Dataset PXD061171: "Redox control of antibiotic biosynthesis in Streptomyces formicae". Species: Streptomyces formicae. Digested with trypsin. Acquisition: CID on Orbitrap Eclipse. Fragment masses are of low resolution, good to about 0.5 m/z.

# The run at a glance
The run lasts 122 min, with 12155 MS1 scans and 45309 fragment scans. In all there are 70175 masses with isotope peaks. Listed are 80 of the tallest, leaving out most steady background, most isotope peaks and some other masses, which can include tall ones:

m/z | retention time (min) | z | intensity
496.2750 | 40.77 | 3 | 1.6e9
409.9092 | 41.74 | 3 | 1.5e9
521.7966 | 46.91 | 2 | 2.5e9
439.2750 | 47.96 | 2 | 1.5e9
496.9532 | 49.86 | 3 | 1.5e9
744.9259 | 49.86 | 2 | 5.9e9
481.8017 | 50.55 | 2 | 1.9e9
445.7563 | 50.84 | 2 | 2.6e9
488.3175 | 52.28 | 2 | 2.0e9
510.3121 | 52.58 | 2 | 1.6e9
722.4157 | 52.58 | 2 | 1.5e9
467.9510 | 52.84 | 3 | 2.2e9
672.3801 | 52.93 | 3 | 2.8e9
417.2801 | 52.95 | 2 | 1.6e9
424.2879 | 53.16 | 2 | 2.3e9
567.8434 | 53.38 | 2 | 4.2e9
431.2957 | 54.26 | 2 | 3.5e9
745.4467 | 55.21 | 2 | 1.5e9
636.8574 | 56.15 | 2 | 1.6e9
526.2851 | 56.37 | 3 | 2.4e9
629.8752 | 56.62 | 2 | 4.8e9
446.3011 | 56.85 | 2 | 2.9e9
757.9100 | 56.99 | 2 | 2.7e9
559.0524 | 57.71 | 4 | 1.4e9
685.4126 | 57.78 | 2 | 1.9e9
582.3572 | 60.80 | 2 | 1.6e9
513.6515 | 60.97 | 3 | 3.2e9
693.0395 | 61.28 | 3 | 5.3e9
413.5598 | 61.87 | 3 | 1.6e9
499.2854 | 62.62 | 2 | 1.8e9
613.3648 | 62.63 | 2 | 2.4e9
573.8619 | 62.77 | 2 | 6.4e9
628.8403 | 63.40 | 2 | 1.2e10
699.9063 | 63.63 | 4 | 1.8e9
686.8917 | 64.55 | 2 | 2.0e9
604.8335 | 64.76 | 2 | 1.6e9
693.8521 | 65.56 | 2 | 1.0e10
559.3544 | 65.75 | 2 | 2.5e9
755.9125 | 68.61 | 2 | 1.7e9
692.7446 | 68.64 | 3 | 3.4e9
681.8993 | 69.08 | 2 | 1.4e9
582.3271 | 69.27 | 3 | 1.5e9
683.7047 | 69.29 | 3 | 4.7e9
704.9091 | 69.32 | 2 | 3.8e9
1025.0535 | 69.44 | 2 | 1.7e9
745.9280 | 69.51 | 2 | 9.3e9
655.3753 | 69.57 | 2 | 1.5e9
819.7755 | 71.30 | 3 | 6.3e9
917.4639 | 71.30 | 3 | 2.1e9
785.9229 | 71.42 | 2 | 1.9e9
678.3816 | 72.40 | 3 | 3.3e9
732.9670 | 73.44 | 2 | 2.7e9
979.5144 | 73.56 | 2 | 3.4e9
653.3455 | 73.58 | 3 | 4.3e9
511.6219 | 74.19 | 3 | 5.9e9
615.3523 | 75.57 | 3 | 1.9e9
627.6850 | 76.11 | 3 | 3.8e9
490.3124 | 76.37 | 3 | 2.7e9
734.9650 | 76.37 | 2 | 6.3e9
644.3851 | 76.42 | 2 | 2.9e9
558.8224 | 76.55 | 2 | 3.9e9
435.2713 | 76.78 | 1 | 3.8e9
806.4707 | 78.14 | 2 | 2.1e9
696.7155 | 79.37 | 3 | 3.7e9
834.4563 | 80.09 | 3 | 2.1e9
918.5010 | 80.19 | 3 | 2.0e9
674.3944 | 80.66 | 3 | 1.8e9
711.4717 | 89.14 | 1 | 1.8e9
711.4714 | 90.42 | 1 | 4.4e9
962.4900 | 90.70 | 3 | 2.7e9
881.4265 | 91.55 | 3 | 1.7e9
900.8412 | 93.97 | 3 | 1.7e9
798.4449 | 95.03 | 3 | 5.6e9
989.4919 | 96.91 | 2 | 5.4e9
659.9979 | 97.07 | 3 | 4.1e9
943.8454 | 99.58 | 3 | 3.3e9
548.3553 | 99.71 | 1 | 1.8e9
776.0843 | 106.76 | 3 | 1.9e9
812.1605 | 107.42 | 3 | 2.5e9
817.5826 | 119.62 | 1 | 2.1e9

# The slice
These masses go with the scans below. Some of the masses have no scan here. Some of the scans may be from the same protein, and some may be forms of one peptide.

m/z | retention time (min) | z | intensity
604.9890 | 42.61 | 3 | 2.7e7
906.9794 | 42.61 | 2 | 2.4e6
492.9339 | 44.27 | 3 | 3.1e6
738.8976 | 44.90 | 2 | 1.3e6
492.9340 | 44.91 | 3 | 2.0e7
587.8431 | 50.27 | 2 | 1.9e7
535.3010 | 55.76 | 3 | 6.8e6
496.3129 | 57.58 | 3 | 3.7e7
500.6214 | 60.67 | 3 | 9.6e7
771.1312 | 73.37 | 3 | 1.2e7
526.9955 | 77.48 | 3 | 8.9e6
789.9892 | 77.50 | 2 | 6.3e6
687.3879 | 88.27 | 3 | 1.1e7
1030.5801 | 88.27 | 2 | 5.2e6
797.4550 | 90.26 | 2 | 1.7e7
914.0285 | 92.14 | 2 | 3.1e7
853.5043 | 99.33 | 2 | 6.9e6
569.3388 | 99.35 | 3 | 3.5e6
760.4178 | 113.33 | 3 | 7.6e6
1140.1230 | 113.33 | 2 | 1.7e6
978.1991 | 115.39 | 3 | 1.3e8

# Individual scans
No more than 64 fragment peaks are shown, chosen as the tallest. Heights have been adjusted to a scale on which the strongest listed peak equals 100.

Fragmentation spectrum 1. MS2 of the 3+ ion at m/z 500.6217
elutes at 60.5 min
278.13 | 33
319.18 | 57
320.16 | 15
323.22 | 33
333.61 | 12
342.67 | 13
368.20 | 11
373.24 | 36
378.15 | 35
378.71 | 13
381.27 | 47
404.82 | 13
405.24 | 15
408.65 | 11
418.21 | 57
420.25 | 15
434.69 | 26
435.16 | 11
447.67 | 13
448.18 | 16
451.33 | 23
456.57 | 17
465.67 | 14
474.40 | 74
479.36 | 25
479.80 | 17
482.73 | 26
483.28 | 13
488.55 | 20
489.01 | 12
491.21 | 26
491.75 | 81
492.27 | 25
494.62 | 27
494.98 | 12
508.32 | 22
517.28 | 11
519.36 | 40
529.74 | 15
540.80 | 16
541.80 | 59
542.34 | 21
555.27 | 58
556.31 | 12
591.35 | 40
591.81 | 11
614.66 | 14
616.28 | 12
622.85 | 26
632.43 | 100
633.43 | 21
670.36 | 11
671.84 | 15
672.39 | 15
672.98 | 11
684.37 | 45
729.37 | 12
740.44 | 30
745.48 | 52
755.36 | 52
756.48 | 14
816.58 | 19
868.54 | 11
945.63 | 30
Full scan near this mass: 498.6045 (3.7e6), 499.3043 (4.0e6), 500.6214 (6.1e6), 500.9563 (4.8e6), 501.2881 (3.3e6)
Possible identities: {"[+304.2071]-DVLLAEHVGSR": "99%"}
Ion assignments:
319.18  y3
418.21  y4
555.27  y5
278.13  y5²⁺
684.37  y6
342.67  y6²⁺
755.36  y7
378.15  y7²⁺
868.54  y8
434.69  y8²⁺
491.75  y9²⁺
540.80  y10²⁺
420.25  b1
519.36  b2
632.43  b3
745.48  b4
816.58  b5
945.63  b6
541.80  b7²⁺
591.35  b8²⁺
556.31  y5 13C
633.43  b3 13C
756.48  y7 13C

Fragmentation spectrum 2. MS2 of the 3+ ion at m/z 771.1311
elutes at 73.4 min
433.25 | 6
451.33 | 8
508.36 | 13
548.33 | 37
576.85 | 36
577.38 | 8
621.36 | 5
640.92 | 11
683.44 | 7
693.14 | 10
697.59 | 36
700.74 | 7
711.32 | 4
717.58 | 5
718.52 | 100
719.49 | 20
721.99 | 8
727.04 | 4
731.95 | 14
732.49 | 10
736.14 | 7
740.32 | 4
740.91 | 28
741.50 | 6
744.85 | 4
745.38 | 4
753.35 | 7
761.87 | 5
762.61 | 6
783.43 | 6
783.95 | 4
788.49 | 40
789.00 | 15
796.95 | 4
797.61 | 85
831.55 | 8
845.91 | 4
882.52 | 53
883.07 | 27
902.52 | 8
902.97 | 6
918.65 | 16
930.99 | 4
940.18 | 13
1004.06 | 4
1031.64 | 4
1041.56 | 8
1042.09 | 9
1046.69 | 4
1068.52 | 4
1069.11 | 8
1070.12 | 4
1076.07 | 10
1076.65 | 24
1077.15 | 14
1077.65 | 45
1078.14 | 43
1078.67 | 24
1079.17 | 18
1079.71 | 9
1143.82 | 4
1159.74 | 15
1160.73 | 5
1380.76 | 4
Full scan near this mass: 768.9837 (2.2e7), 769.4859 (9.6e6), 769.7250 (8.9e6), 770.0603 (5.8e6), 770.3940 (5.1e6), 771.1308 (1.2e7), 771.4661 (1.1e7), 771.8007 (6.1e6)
Possible identities: {"[+304.2071]-GAN[+0.9840]GK[+304.2071]DQLSLPLGK[+304.2071]": "98%"}
Ion assignments:
451.33  y1
508.36  y2
621.36  y3
718.52  y4
831.55  y5
918.65  y6
1031.64  y7
1159.74  y8
882.52  y11²⁺
940.18  y12²⁺
433.25  b2
548.33  b3
576.85  b6²⁺
640.92  b7²⁺
697.59  b8²⁺
740.91  b9²⁺
797.61  b10²⁺
902.52  b12²⁺
731.95  b9-H2O²⁺
788.49  b10-H2O²⁺
719.49  y4 13C
1160.73  y8 13C

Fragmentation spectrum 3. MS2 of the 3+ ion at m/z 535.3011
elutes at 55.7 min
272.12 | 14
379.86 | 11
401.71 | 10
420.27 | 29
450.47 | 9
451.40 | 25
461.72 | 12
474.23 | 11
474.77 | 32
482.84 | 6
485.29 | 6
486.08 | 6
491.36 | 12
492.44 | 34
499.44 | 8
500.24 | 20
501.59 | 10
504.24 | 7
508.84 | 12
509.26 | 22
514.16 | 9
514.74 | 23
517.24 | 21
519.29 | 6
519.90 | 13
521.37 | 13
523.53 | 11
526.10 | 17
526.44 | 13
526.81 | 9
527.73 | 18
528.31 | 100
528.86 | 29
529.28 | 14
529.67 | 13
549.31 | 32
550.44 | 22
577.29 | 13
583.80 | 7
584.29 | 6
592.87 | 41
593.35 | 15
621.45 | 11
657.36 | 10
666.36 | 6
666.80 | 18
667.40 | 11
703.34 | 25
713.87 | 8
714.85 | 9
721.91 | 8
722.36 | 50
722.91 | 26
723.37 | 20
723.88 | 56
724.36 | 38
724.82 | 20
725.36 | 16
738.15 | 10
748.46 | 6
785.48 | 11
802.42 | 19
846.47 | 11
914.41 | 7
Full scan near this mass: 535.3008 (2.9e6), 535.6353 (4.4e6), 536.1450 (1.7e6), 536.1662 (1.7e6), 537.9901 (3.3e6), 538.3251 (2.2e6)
Possible identities: {"[+304.2071]-DEPGVQFVRPR": "99%"}
Ion assignments:
272.12  y2
451.40  y7²⁺
528.31  y9²⁺
592.87  y10²⁺
420.27  b1
549.31  b2
703.34  b4
666.80  b9²⁺
519.29  y9-H2O²⁺
583.80  y10-H2O²⁺
401.71  y6²⁺ or b5²⁺
802.42  b5 or y6

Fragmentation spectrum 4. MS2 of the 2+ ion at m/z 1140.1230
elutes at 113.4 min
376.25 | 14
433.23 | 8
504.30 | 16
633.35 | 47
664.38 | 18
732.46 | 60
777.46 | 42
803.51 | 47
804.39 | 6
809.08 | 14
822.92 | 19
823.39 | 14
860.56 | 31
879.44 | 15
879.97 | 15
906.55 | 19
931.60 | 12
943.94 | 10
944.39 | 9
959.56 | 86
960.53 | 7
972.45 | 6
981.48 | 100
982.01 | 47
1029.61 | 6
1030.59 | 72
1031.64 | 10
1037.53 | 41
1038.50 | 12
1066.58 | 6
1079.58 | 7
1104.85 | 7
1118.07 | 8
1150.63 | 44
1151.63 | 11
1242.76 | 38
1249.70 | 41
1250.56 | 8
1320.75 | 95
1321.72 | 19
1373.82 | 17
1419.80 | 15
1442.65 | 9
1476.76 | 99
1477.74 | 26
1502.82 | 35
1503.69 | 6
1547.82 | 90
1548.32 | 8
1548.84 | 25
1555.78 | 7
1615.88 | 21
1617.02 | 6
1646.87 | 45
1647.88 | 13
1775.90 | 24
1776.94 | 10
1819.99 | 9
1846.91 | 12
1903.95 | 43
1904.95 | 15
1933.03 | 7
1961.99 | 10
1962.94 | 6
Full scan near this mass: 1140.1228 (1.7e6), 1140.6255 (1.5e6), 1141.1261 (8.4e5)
Possible identities: {"[+304.2071]-AGAEVAGVAVLMELGFLDGR": "99%"}
Ion assignments:
664.38  y6
777.46  y7
906.55  y8
1037.53  y9
1150.63  y10
1249.70  y11
1320.75  y12
1419.80  y13
1476.76  y14
1547.82  y15
1646.87  y16
1775.90  y17
1846.91  y18
1903.95  y19
376.25  b1
433.23  b2
504.30  b3
633.35  b4
732.46  b5
803.51  b6
860.56  b7
959.56  b8
1030.59  b9
1242.76  b11
1373.82  b12
1502.82  b13
1615.88  b14
1819.99  b16
1933.03  b17
879.44  y17-H2O²⁺
931.60  a8
804.39  b6 13C
960.53  b8 13C
1031.64  b9 13C
1038.50  y9 13C
1151.63  y10 13C
1250.56  y11 13C
1321.72  y12 13C
1477.74  y14 13C
1503.69  b13 13C
1617.02  b14 13C
1647.88  y16 13C
1776.94  y17 13C
1904.95  y19 13C

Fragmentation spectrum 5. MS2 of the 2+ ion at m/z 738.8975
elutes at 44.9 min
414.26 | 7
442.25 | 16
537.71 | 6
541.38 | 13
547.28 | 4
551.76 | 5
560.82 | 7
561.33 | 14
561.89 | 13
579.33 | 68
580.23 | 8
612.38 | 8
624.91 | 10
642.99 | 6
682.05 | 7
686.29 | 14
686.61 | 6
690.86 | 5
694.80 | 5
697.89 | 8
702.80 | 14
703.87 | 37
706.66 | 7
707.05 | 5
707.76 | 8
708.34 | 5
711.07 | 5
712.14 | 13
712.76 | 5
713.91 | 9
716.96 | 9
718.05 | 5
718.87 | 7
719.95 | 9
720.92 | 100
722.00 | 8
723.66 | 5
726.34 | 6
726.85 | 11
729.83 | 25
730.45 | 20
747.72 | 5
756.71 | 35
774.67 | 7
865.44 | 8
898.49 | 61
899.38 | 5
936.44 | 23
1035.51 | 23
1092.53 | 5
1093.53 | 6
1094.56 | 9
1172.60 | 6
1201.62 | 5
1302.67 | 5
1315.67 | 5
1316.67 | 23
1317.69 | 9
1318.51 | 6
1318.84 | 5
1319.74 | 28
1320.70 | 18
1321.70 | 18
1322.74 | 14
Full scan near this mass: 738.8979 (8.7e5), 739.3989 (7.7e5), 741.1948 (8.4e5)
Possible identities: {"[+304.2071]-HVANGDGFVTR": "99%"}
Ion assignments:
579.33  y5
865.44  y8
936.44  y9
1035.51  y10
442.25  b1
541.38  b2
612.38  b3
726.34  b4
898.49  b6
1201.62  b9
1302.67  b10
561.33  y5-H2O
708.34  b4-H2O
414.26  a1
729.83  precursor-H2O²⁺
580.23  y5 13C
899.38  b6 13C

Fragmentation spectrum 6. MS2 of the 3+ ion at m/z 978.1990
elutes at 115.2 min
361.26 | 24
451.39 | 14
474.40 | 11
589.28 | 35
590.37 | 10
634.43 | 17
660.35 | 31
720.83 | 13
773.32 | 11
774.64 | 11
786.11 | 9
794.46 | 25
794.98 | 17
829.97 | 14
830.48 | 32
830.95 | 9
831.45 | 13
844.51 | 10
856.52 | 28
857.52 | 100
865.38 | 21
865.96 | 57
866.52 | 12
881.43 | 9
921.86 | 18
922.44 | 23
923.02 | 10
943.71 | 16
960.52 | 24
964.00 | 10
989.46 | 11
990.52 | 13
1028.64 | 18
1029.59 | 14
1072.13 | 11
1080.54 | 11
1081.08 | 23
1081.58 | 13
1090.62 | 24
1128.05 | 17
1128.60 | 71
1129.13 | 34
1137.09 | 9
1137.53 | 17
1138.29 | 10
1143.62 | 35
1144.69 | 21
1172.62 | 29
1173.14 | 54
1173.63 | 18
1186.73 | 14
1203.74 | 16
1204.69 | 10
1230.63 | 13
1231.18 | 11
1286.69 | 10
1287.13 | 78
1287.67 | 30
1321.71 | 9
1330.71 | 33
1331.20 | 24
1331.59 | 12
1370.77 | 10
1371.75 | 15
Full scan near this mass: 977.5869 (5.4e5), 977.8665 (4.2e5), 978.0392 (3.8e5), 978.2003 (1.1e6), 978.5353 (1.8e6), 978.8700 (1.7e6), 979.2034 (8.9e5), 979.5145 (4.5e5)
Possible identities: {"[+304.2071]-DITPLLADPEAFAALTDTLADLSVR": "99%"}
Ion assignments:
361.26  y3
474.40  y4
589.28  y5
660.35  y6
989.46  y9
1090.62  y10
1203.74  y11
634.43  b3
844.51  b5
1028.64  b7
1143.62  b8
794.46  b12²⁺
829.97  b13²⁺
865.96  b14²⁺
1080.54  b18²⁺
1137.09  b19²⁺
1172.62  b20²⁺
1230.63  b21²⁺
1287.13  b22²⁺
1128.05  b19-H2O²⁺
1370.77  b24-H2O²⁺
773.32  y7 or y15-H2O²⁺
856.52  y8-H2O or b14-H2O²⁺
590.37  y5 13C
1029.59  b7 13C
1144.69  b8 13C
1204.69  y11 13C

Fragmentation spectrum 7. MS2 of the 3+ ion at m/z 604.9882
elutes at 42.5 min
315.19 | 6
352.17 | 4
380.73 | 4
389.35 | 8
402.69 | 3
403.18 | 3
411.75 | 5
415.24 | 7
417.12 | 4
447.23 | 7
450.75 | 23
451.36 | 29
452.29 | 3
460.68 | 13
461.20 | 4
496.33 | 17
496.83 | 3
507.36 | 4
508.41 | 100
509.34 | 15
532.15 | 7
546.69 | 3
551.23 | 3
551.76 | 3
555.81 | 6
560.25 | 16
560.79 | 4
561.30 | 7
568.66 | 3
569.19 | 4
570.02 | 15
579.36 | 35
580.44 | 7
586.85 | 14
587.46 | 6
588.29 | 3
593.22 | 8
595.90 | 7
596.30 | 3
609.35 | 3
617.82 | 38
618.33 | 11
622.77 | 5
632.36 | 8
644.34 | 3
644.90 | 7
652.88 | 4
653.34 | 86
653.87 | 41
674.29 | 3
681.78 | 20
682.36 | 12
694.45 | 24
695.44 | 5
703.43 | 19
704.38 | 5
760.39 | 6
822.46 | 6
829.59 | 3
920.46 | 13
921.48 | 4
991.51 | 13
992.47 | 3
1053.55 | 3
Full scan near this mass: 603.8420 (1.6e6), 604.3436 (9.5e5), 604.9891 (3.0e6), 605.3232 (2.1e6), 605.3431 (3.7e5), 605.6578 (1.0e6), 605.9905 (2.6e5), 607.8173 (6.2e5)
Possible identities: {"[+304.2071]-AANAAGC[+57.0215]AQDAGK[+304.2071]": "99%"}
Ion assignments:
451.36  y1
508.41  y2
579.36  y3
694.45  y4
822.46  y5
1053.55  y7
555.81  y8²⁺
632.36  b4
703.43  b5
760.39  b6
380.73  b6²⁺
920.46  b7
460.68  b7²⁺
991.51  b8
496.33  b8²⁺
560.25  b9²⁺
617.82  b10²⁺
653.34  b11²⁺
681.78  b12²⁺
452.29  y1 13C
509.34  y2 13C
580.44  y3 13C
695.44  y4 13C
704.38  b5 13C
921.48  b7 13C
992.47  b8 13C

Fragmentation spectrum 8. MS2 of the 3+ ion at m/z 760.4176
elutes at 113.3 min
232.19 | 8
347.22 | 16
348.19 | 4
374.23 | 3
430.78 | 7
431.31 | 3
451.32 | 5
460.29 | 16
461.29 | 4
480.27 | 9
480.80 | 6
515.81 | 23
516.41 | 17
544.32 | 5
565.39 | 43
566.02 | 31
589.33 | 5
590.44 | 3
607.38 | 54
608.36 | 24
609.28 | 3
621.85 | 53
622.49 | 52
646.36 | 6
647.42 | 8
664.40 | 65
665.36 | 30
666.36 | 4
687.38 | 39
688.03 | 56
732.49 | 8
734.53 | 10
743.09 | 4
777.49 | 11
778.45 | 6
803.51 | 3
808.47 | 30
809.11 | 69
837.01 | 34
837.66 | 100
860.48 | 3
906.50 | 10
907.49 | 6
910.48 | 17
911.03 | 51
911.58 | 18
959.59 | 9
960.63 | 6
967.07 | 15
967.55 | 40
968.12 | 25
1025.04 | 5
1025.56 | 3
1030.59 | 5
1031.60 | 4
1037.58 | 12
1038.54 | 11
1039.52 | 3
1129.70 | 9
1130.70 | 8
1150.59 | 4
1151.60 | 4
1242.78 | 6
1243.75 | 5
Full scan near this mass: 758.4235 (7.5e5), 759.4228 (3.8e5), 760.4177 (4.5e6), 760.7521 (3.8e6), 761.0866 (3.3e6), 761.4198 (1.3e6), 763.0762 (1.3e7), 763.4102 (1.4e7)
Same neutral mass as scan 4, at another charge and at about the same time. The peaks in common include scan 4's b8, b9, b11, y6, y7, y8, y9 and y10.
Possible identities: {"[+304.2071]-AGAEVAGVAVLMELGFLDGR": "99%"}
Ion assignments:
232.19  y2
347.22  y3
460.29  y4
607.38  y5
664.40  y6
777.49  y7
906.50  y8
1037.58  y9
1150.59  y10
732.49  b5
803.51  b6
860.48  b7
959.59  b8
1030.59  b9
515.81  b9²⁺
1129.70  b10
565.39  b10²⁺
1242.78  b11
621.85  b11²⁺
687.38  b12²⁺
808.47  b14²⁺
837.01  b15²⁺
910.48  b16²⁺
967.07  b17²⁺
589.33  y5-H2O
646.36  y6-H2O
647.42  y6-NH3
743.09  b13-H2O²⁺
461.29  y4 13C
608.36  y5 13C
665.36  y6 13C
778.45  y7 13C
907.49  y8 13C
960.63  b8 13C
1031.60  b9 13C
1130.70  b10 13C
1151.60  y10 13C
1243.75  b11 13C

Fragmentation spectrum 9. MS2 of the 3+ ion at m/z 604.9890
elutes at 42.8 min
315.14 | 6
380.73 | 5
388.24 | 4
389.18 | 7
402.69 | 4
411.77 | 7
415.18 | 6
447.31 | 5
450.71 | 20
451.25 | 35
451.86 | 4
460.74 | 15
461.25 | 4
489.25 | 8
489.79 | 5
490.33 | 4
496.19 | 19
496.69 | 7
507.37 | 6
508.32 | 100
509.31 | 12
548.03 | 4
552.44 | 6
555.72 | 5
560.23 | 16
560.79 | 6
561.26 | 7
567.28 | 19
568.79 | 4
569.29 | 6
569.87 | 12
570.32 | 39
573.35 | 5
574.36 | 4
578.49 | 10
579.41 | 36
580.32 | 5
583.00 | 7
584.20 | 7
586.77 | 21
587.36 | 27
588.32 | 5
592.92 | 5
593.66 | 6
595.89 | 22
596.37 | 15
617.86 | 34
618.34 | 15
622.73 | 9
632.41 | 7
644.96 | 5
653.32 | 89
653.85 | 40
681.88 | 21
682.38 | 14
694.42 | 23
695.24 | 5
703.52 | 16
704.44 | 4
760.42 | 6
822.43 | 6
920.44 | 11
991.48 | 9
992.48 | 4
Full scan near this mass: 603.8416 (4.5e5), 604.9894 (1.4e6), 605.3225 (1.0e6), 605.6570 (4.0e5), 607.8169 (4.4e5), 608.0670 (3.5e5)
Same precursor as scan 7 and at about the same time. The peaks in common include that scan's b10²⁺, b11²⁺, b12²⁺, y1, y2, y3, y4 and y5.
Possible identities: {"[+304.2071]-AANAAGC[+57.0215]AQDAGK[+304.2071]": "99%"}
Ion assignments:
451.25  y1
508.32  y2
579.41  y3
694.42  y4
822.43  y5
411.77  y5²⁺
632.41  b4
703.52  b5
760.42  b6
380.73  b6²⁺
920.44  b7
460.74  b7²⁺
991.48  b8
496.19  b8²⁺
560.23  b9²⁺
617.86  b10²⁺
653.32  b11²⁺
681.88  b12²⁺
509.31  y2 13C
580.32  y3 13C
695.24  y4 13C
704.44  b5 13C
992.48  b8 13C

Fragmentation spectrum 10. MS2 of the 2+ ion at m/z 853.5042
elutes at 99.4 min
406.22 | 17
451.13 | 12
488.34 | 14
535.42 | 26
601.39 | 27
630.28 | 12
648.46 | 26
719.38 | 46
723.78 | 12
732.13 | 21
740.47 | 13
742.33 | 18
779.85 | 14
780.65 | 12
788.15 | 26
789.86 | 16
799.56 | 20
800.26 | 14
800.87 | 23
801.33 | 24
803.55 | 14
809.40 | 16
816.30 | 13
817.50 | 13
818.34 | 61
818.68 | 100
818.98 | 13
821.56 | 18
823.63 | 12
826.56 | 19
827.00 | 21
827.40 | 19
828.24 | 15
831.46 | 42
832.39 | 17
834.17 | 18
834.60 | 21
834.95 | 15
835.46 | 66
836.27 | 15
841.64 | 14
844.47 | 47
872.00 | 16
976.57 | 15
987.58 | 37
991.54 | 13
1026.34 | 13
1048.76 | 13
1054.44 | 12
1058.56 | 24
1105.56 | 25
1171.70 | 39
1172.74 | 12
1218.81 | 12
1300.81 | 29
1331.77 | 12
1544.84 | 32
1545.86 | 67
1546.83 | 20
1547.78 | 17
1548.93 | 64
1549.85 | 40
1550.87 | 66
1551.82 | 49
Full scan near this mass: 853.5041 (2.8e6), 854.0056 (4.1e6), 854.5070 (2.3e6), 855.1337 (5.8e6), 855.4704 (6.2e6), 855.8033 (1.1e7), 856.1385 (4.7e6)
Possible identities: {"[+304.2071]-TELAGVTELLLSR": "99%"}
Ion assignments:
488.34  y4
601.39  y5
831.46  y7
987.58  y9
1058.56  y10
1171.70  y11
1300.81  y12
406.22  b1
535.42  b2
648.46  b3
719.38  b4
976.57  b7
1105.56  b8
1218.81  b9
1331.77  b10
630.28  b3-H2O
844.47  precursor-H2O²⁺
832.39  y7 13C
1172.74  y11 13C

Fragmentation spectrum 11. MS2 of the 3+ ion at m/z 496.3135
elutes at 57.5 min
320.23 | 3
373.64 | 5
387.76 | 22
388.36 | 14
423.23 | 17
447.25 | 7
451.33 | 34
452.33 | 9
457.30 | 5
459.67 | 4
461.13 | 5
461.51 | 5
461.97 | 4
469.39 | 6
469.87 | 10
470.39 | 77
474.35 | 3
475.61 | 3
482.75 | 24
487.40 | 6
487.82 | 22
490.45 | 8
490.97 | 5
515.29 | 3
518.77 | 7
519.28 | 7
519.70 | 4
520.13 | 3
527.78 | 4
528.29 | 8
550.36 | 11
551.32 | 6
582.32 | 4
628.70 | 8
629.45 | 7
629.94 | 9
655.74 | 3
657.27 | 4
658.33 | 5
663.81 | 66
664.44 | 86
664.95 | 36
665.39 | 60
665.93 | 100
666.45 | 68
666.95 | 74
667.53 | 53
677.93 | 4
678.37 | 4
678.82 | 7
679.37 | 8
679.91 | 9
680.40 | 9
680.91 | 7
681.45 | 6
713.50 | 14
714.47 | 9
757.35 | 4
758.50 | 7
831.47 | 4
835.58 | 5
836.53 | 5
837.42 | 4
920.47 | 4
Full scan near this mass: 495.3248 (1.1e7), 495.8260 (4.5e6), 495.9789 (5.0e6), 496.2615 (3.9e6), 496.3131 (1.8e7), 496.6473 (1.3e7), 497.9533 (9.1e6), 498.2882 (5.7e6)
Possible identities: {"[+304.2071]-RALEYVK[+304.2071]": "90%"}
Ion assignments:
451.33  y1
550.36  y2
713.50  y3
387.76  b4²⁺
490.45  precursor-H2O³⁺
452.33  y1 13C

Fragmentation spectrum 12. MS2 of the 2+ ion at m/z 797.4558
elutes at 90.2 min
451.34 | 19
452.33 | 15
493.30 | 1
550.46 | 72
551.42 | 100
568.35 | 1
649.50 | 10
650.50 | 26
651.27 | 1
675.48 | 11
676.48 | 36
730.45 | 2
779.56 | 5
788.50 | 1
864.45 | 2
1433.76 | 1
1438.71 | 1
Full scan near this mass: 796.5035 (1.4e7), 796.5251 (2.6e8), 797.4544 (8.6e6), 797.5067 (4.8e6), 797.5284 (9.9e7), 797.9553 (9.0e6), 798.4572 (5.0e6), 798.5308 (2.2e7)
Possible identities: {"[+304.2071]-TLTEDLLEISR": "60%"}
Ion assignments:
864.45  b5

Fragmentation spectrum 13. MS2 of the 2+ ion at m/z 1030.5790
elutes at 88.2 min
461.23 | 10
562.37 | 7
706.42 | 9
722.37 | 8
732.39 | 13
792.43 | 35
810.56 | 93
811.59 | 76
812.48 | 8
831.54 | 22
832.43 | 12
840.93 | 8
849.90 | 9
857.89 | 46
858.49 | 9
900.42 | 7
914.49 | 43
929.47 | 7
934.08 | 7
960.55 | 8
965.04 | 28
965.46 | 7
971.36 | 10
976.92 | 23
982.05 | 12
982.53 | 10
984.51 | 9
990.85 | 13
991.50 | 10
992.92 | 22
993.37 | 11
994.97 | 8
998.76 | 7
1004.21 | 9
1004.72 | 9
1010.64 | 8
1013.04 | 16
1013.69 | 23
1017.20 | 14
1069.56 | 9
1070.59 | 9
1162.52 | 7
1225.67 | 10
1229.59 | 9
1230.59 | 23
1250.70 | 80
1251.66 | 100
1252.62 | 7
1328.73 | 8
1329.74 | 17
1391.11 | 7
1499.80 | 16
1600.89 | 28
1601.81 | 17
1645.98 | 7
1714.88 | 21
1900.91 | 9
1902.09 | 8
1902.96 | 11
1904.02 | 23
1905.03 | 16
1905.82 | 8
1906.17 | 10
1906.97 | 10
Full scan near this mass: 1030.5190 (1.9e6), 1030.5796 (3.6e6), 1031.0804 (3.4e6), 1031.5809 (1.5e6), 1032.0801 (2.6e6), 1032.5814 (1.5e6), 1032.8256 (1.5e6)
Possible identities: {"[+304.2071]-GVTGIVC[+57.0215]GSDPLALGAIR": "90%"}
Ion assignments:
810.56  y8
1069.56  y11
1229.59  y12
1328.73  y13
849.90  y17²⁺
461.23  b2
562.37  b3
732.39  b5
831.54  b6
991.50  b7
1250.70  b10
792.43  y8-H2O
840.93  y17-H2O²⁺
1329.74  b11-H2O
832.43  b6 13C

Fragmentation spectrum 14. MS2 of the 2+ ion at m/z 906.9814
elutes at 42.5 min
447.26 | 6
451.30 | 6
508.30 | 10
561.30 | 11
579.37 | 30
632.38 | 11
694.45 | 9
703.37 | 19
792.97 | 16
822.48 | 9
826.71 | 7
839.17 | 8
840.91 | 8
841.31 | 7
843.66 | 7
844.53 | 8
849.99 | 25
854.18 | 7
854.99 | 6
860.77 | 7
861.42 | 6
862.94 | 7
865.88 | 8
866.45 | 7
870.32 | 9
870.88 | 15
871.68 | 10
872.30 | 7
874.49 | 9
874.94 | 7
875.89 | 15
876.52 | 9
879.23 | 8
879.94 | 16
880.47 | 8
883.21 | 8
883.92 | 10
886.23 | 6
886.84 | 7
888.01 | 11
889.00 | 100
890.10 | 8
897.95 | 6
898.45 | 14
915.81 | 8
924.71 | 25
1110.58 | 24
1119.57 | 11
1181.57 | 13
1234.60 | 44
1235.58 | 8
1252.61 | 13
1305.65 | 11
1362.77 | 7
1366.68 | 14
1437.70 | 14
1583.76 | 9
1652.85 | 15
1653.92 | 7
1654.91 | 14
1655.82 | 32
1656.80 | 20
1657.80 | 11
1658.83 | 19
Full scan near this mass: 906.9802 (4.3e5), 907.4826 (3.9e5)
The same neutral mass as scan 9, in a different charge state and at about the same time. Shared peaks include scan 9's b4, b5, y1, y2, y3, y4 and y5.
Possible identities: {"[+304.2071]-AANAAGC[+57.0215]AQDAGK[+304.2071]": "99%"}
Ion assignments:
451.30  y1
508.30  y2
579.37  y3
694.45  y4
822.48  y5
1110.58  y8
1181.57  y9
1252.61  y10
1366.68  y11
1437.70  y12
447.26  b2
561.30  b3
632.38  b4
703.37  b5
1119.57  b9
1234.60  b10
1305.65  b11
1362.77  b12
876.52  y6-NH3
897.95  precursor-H2O²⁺

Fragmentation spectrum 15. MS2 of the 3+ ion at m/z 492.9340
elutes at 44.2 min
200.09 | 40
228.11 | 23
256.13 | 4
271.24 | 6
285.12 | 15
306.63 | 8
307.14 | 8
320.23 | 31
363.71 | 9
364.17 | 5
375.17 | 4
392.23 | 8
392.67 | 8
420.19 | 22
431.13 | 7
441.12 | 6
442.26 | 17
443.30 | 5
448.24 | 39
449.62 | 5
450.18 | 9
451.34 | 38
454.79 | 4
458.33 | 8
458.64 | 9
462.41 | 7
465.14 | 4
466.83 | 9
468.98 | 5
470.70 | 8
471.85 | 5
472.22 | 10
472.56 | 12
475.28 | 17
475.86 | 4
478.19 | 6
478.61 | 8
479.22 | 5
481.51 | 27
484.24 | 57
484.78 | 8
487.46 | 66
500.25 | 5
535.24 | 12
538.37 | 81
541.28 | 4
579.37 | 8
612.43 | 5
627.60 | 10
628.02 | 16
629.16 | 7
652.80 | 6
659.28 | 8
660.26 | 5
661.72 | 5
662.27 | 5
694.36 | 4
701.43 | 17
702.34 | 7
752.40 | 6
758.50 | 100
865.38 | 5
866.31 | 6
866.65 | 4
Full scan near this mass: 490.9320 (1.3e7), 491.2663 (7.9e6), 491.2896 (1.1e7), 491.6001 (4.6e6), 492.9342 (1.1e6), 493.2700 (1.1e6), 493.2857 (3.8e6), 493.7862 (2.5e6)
Same neutral mass as scan 5, at another charge. Recurring here: that scan's b1, b2, b3, y5 and y8.
Possible identities: {"[+304.2071]-HVANGDGFVTR": "90%"}
Ion assignments:
375.17  y3
579.37  y5
694.36  y6
865.38  y8
468.98  y9²⁺
442.26  b1
541.28  b2
612.43  b3
306.63  b3²⁺
363.71  b4²⁺
392.23  b5²⁺
450.18  b6²⁺
478.61  b7²⁺
443.30  b1 13C

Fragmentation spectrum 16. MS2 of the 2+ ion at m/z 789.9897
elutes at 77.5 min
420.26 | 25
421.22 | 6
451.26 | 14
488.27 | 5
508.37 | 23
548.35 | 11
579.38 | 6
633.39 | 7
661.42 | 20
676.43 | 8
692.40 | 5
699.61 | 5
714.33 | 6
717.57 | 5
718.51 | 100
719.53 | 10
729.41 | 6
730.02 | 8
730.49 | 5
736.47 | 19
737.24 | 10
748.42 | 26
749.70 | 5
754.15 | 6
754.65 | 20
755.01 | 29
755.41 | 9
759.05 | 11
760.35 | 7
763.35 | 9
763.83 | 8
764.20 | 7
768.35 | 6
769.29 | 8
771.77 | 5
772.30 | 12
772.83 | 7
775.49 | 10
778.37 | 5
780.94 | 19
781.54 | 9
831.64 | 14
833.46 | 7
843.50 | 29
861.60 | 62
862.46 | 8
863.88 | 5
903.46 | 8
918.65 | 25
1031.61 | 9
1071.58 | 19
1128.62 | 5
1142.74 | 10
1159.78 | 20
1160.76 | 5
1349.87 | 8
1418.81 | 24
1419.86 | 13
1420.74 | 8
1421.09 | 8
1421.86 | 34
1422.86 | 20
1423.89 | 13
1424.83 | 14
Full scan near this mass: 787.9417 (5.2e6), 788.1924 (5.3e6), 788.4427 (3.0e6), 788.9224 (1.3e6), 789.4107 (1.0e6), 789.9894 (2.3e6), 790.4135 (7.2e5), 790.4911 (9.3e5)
Against scan 2, this peptide measures about 732.41 Da lighter. Shared peaks include scan 2's y1, y2, y4, y5, y6, y7 and y8.
Possible identities: {"[+304.2071]-DQLSLPLGK[+304.2071]": "99%"}
Ion assignments:
451.26  y1
508.37  y2
718.51  y4
831.64  y5
918.65  y6
1031.61  y7
1159.78  y8
420.26  b1
548.35  b2
661.42  b3
748.42  b4
861.60  b5
1071.58  b7
1128.62  b8
1142.74  y8-NH3
843.50  b5-H2O
633.39  a3
833.46  a5
780.94  precursor-H2O²⁺
421.22  b1 13C
719.53  y4 13C
862.46  b5 13C
1160.76  y8 13C

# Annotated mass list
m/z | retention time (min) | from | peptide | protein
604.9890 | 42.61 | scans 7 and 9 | [+304.2071]-AANAAGC[+57.0215]AQDAGK[+304.2071] | Putative membrane protein (A0A291Q5N9)
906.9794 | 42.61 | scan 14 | [+304.2071]-AANAAGC[+57.0215]AQDAGK[+304.2071] | Putative membrane protein (A0A291Q5N9)
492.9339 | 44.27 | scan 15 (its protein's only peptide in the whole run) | [+304.2071]-HVANGDGFVTR | Putative integral membrane protein (A0A291QBJ5) (rests on one peptide)
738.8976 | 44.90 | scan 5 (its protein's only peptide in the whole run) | [+304.2071]-HVANGDGFVTR | Putative integral membrane protein (A0A291QBJ5) (rests on one peptide)
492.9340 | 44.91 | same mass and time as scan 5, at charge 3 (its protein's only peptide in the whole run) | [+304.2071]-HVANGDGFVTR | Putative integral membrane protein (A0A291QBJ5) (rests on one peptide)
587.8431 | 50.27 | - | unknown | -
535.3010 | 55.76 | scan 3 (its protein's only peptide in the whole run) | [+304.2071]-DEPGVQFVRPR | Membrane protein (A0A291QE36) (rests on one peptide)
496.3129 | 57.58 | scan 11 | [+304.2071]-RALEYVK[+304.2071] | pyrC
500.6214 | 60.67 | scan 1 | [+304.2071]-DVLLAEHVGSR | pyrC
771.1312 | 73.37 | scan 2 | [+304.2071]-GAN[+0.9840]GK[+304.2071]DQLSLPLGK[+304.2071] | Putative membrane protein (A0A291Q5N9)
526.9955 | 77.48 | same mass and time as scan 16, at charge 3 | [+304.2071]-DQLSLPLGK[+304.2071] | Putative membrane protein (A0A291Q5N9)
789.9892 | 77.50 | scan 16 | [+304.2071]-DQLSLPLGK[+304.2071] | Putative membrane protein (A0A291Q5N9)
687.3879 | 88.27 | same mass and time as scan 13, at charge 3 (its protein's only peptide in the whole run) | [+304.2071]-GVTGIVC[+57.0215]GSDPLALGAIR | Putative LacI-family transcriptional regulatory protein (A0A291QNA6) (rests on one peptide)
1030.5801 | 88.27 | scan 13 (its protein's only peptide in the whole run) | [+304.2071]-GVTGIVC[+57.0215]GSDPLALGAIR | Putative LacI-family transcriptional regulatory protein (A0A291QNA6) (rests on one peptide)
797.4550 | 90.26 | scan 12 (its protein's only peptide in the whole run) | [+304.2071]-TLTEDLLEISR (uncertain) | histidine kinase (A0A291QFX0), if the peptide is right (rests on one peptide)
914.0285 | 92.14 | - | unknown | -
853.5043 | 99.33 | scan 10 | [+304.2071]-TELAGVTELLLSR | apt
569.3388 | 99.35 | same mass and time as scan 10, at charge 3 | [+304.2071]-TELAGVTELLLSR | apt
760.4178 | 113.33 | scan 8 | [+304.2071]-AGAEVAGVAVLMELGFLDGR | apt
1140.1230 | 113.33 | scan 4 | [+304.2071]-AGAEVAGVAVLMELGFLDGR | apt
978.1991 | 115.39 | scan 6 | [+304.2071]-DITPLLADPEAFAALTDTLADLSVR | apt

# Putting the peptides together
- Scans 1 and 11: 2 peptides of Dihydroorotase (pyrC, A0ABY3WT41). These scans cover residues 162-168 and 215-225 of its 428 residues.
- Scans 2, 7, 9, 14 and 16: 3 peptides of Putative membrane protein (KY5_2011c, A0A291Q5N9). These scans cover residues 74-87 and 147-159 of its 261 residues.
- Scans 4, 6, 8 and 10: 3 peptides of Adenine phosphoribosyltransferase (apt, A0A291Q492). These scans cover residues 2-14, 30-54 and 145-164 of its 182 residues.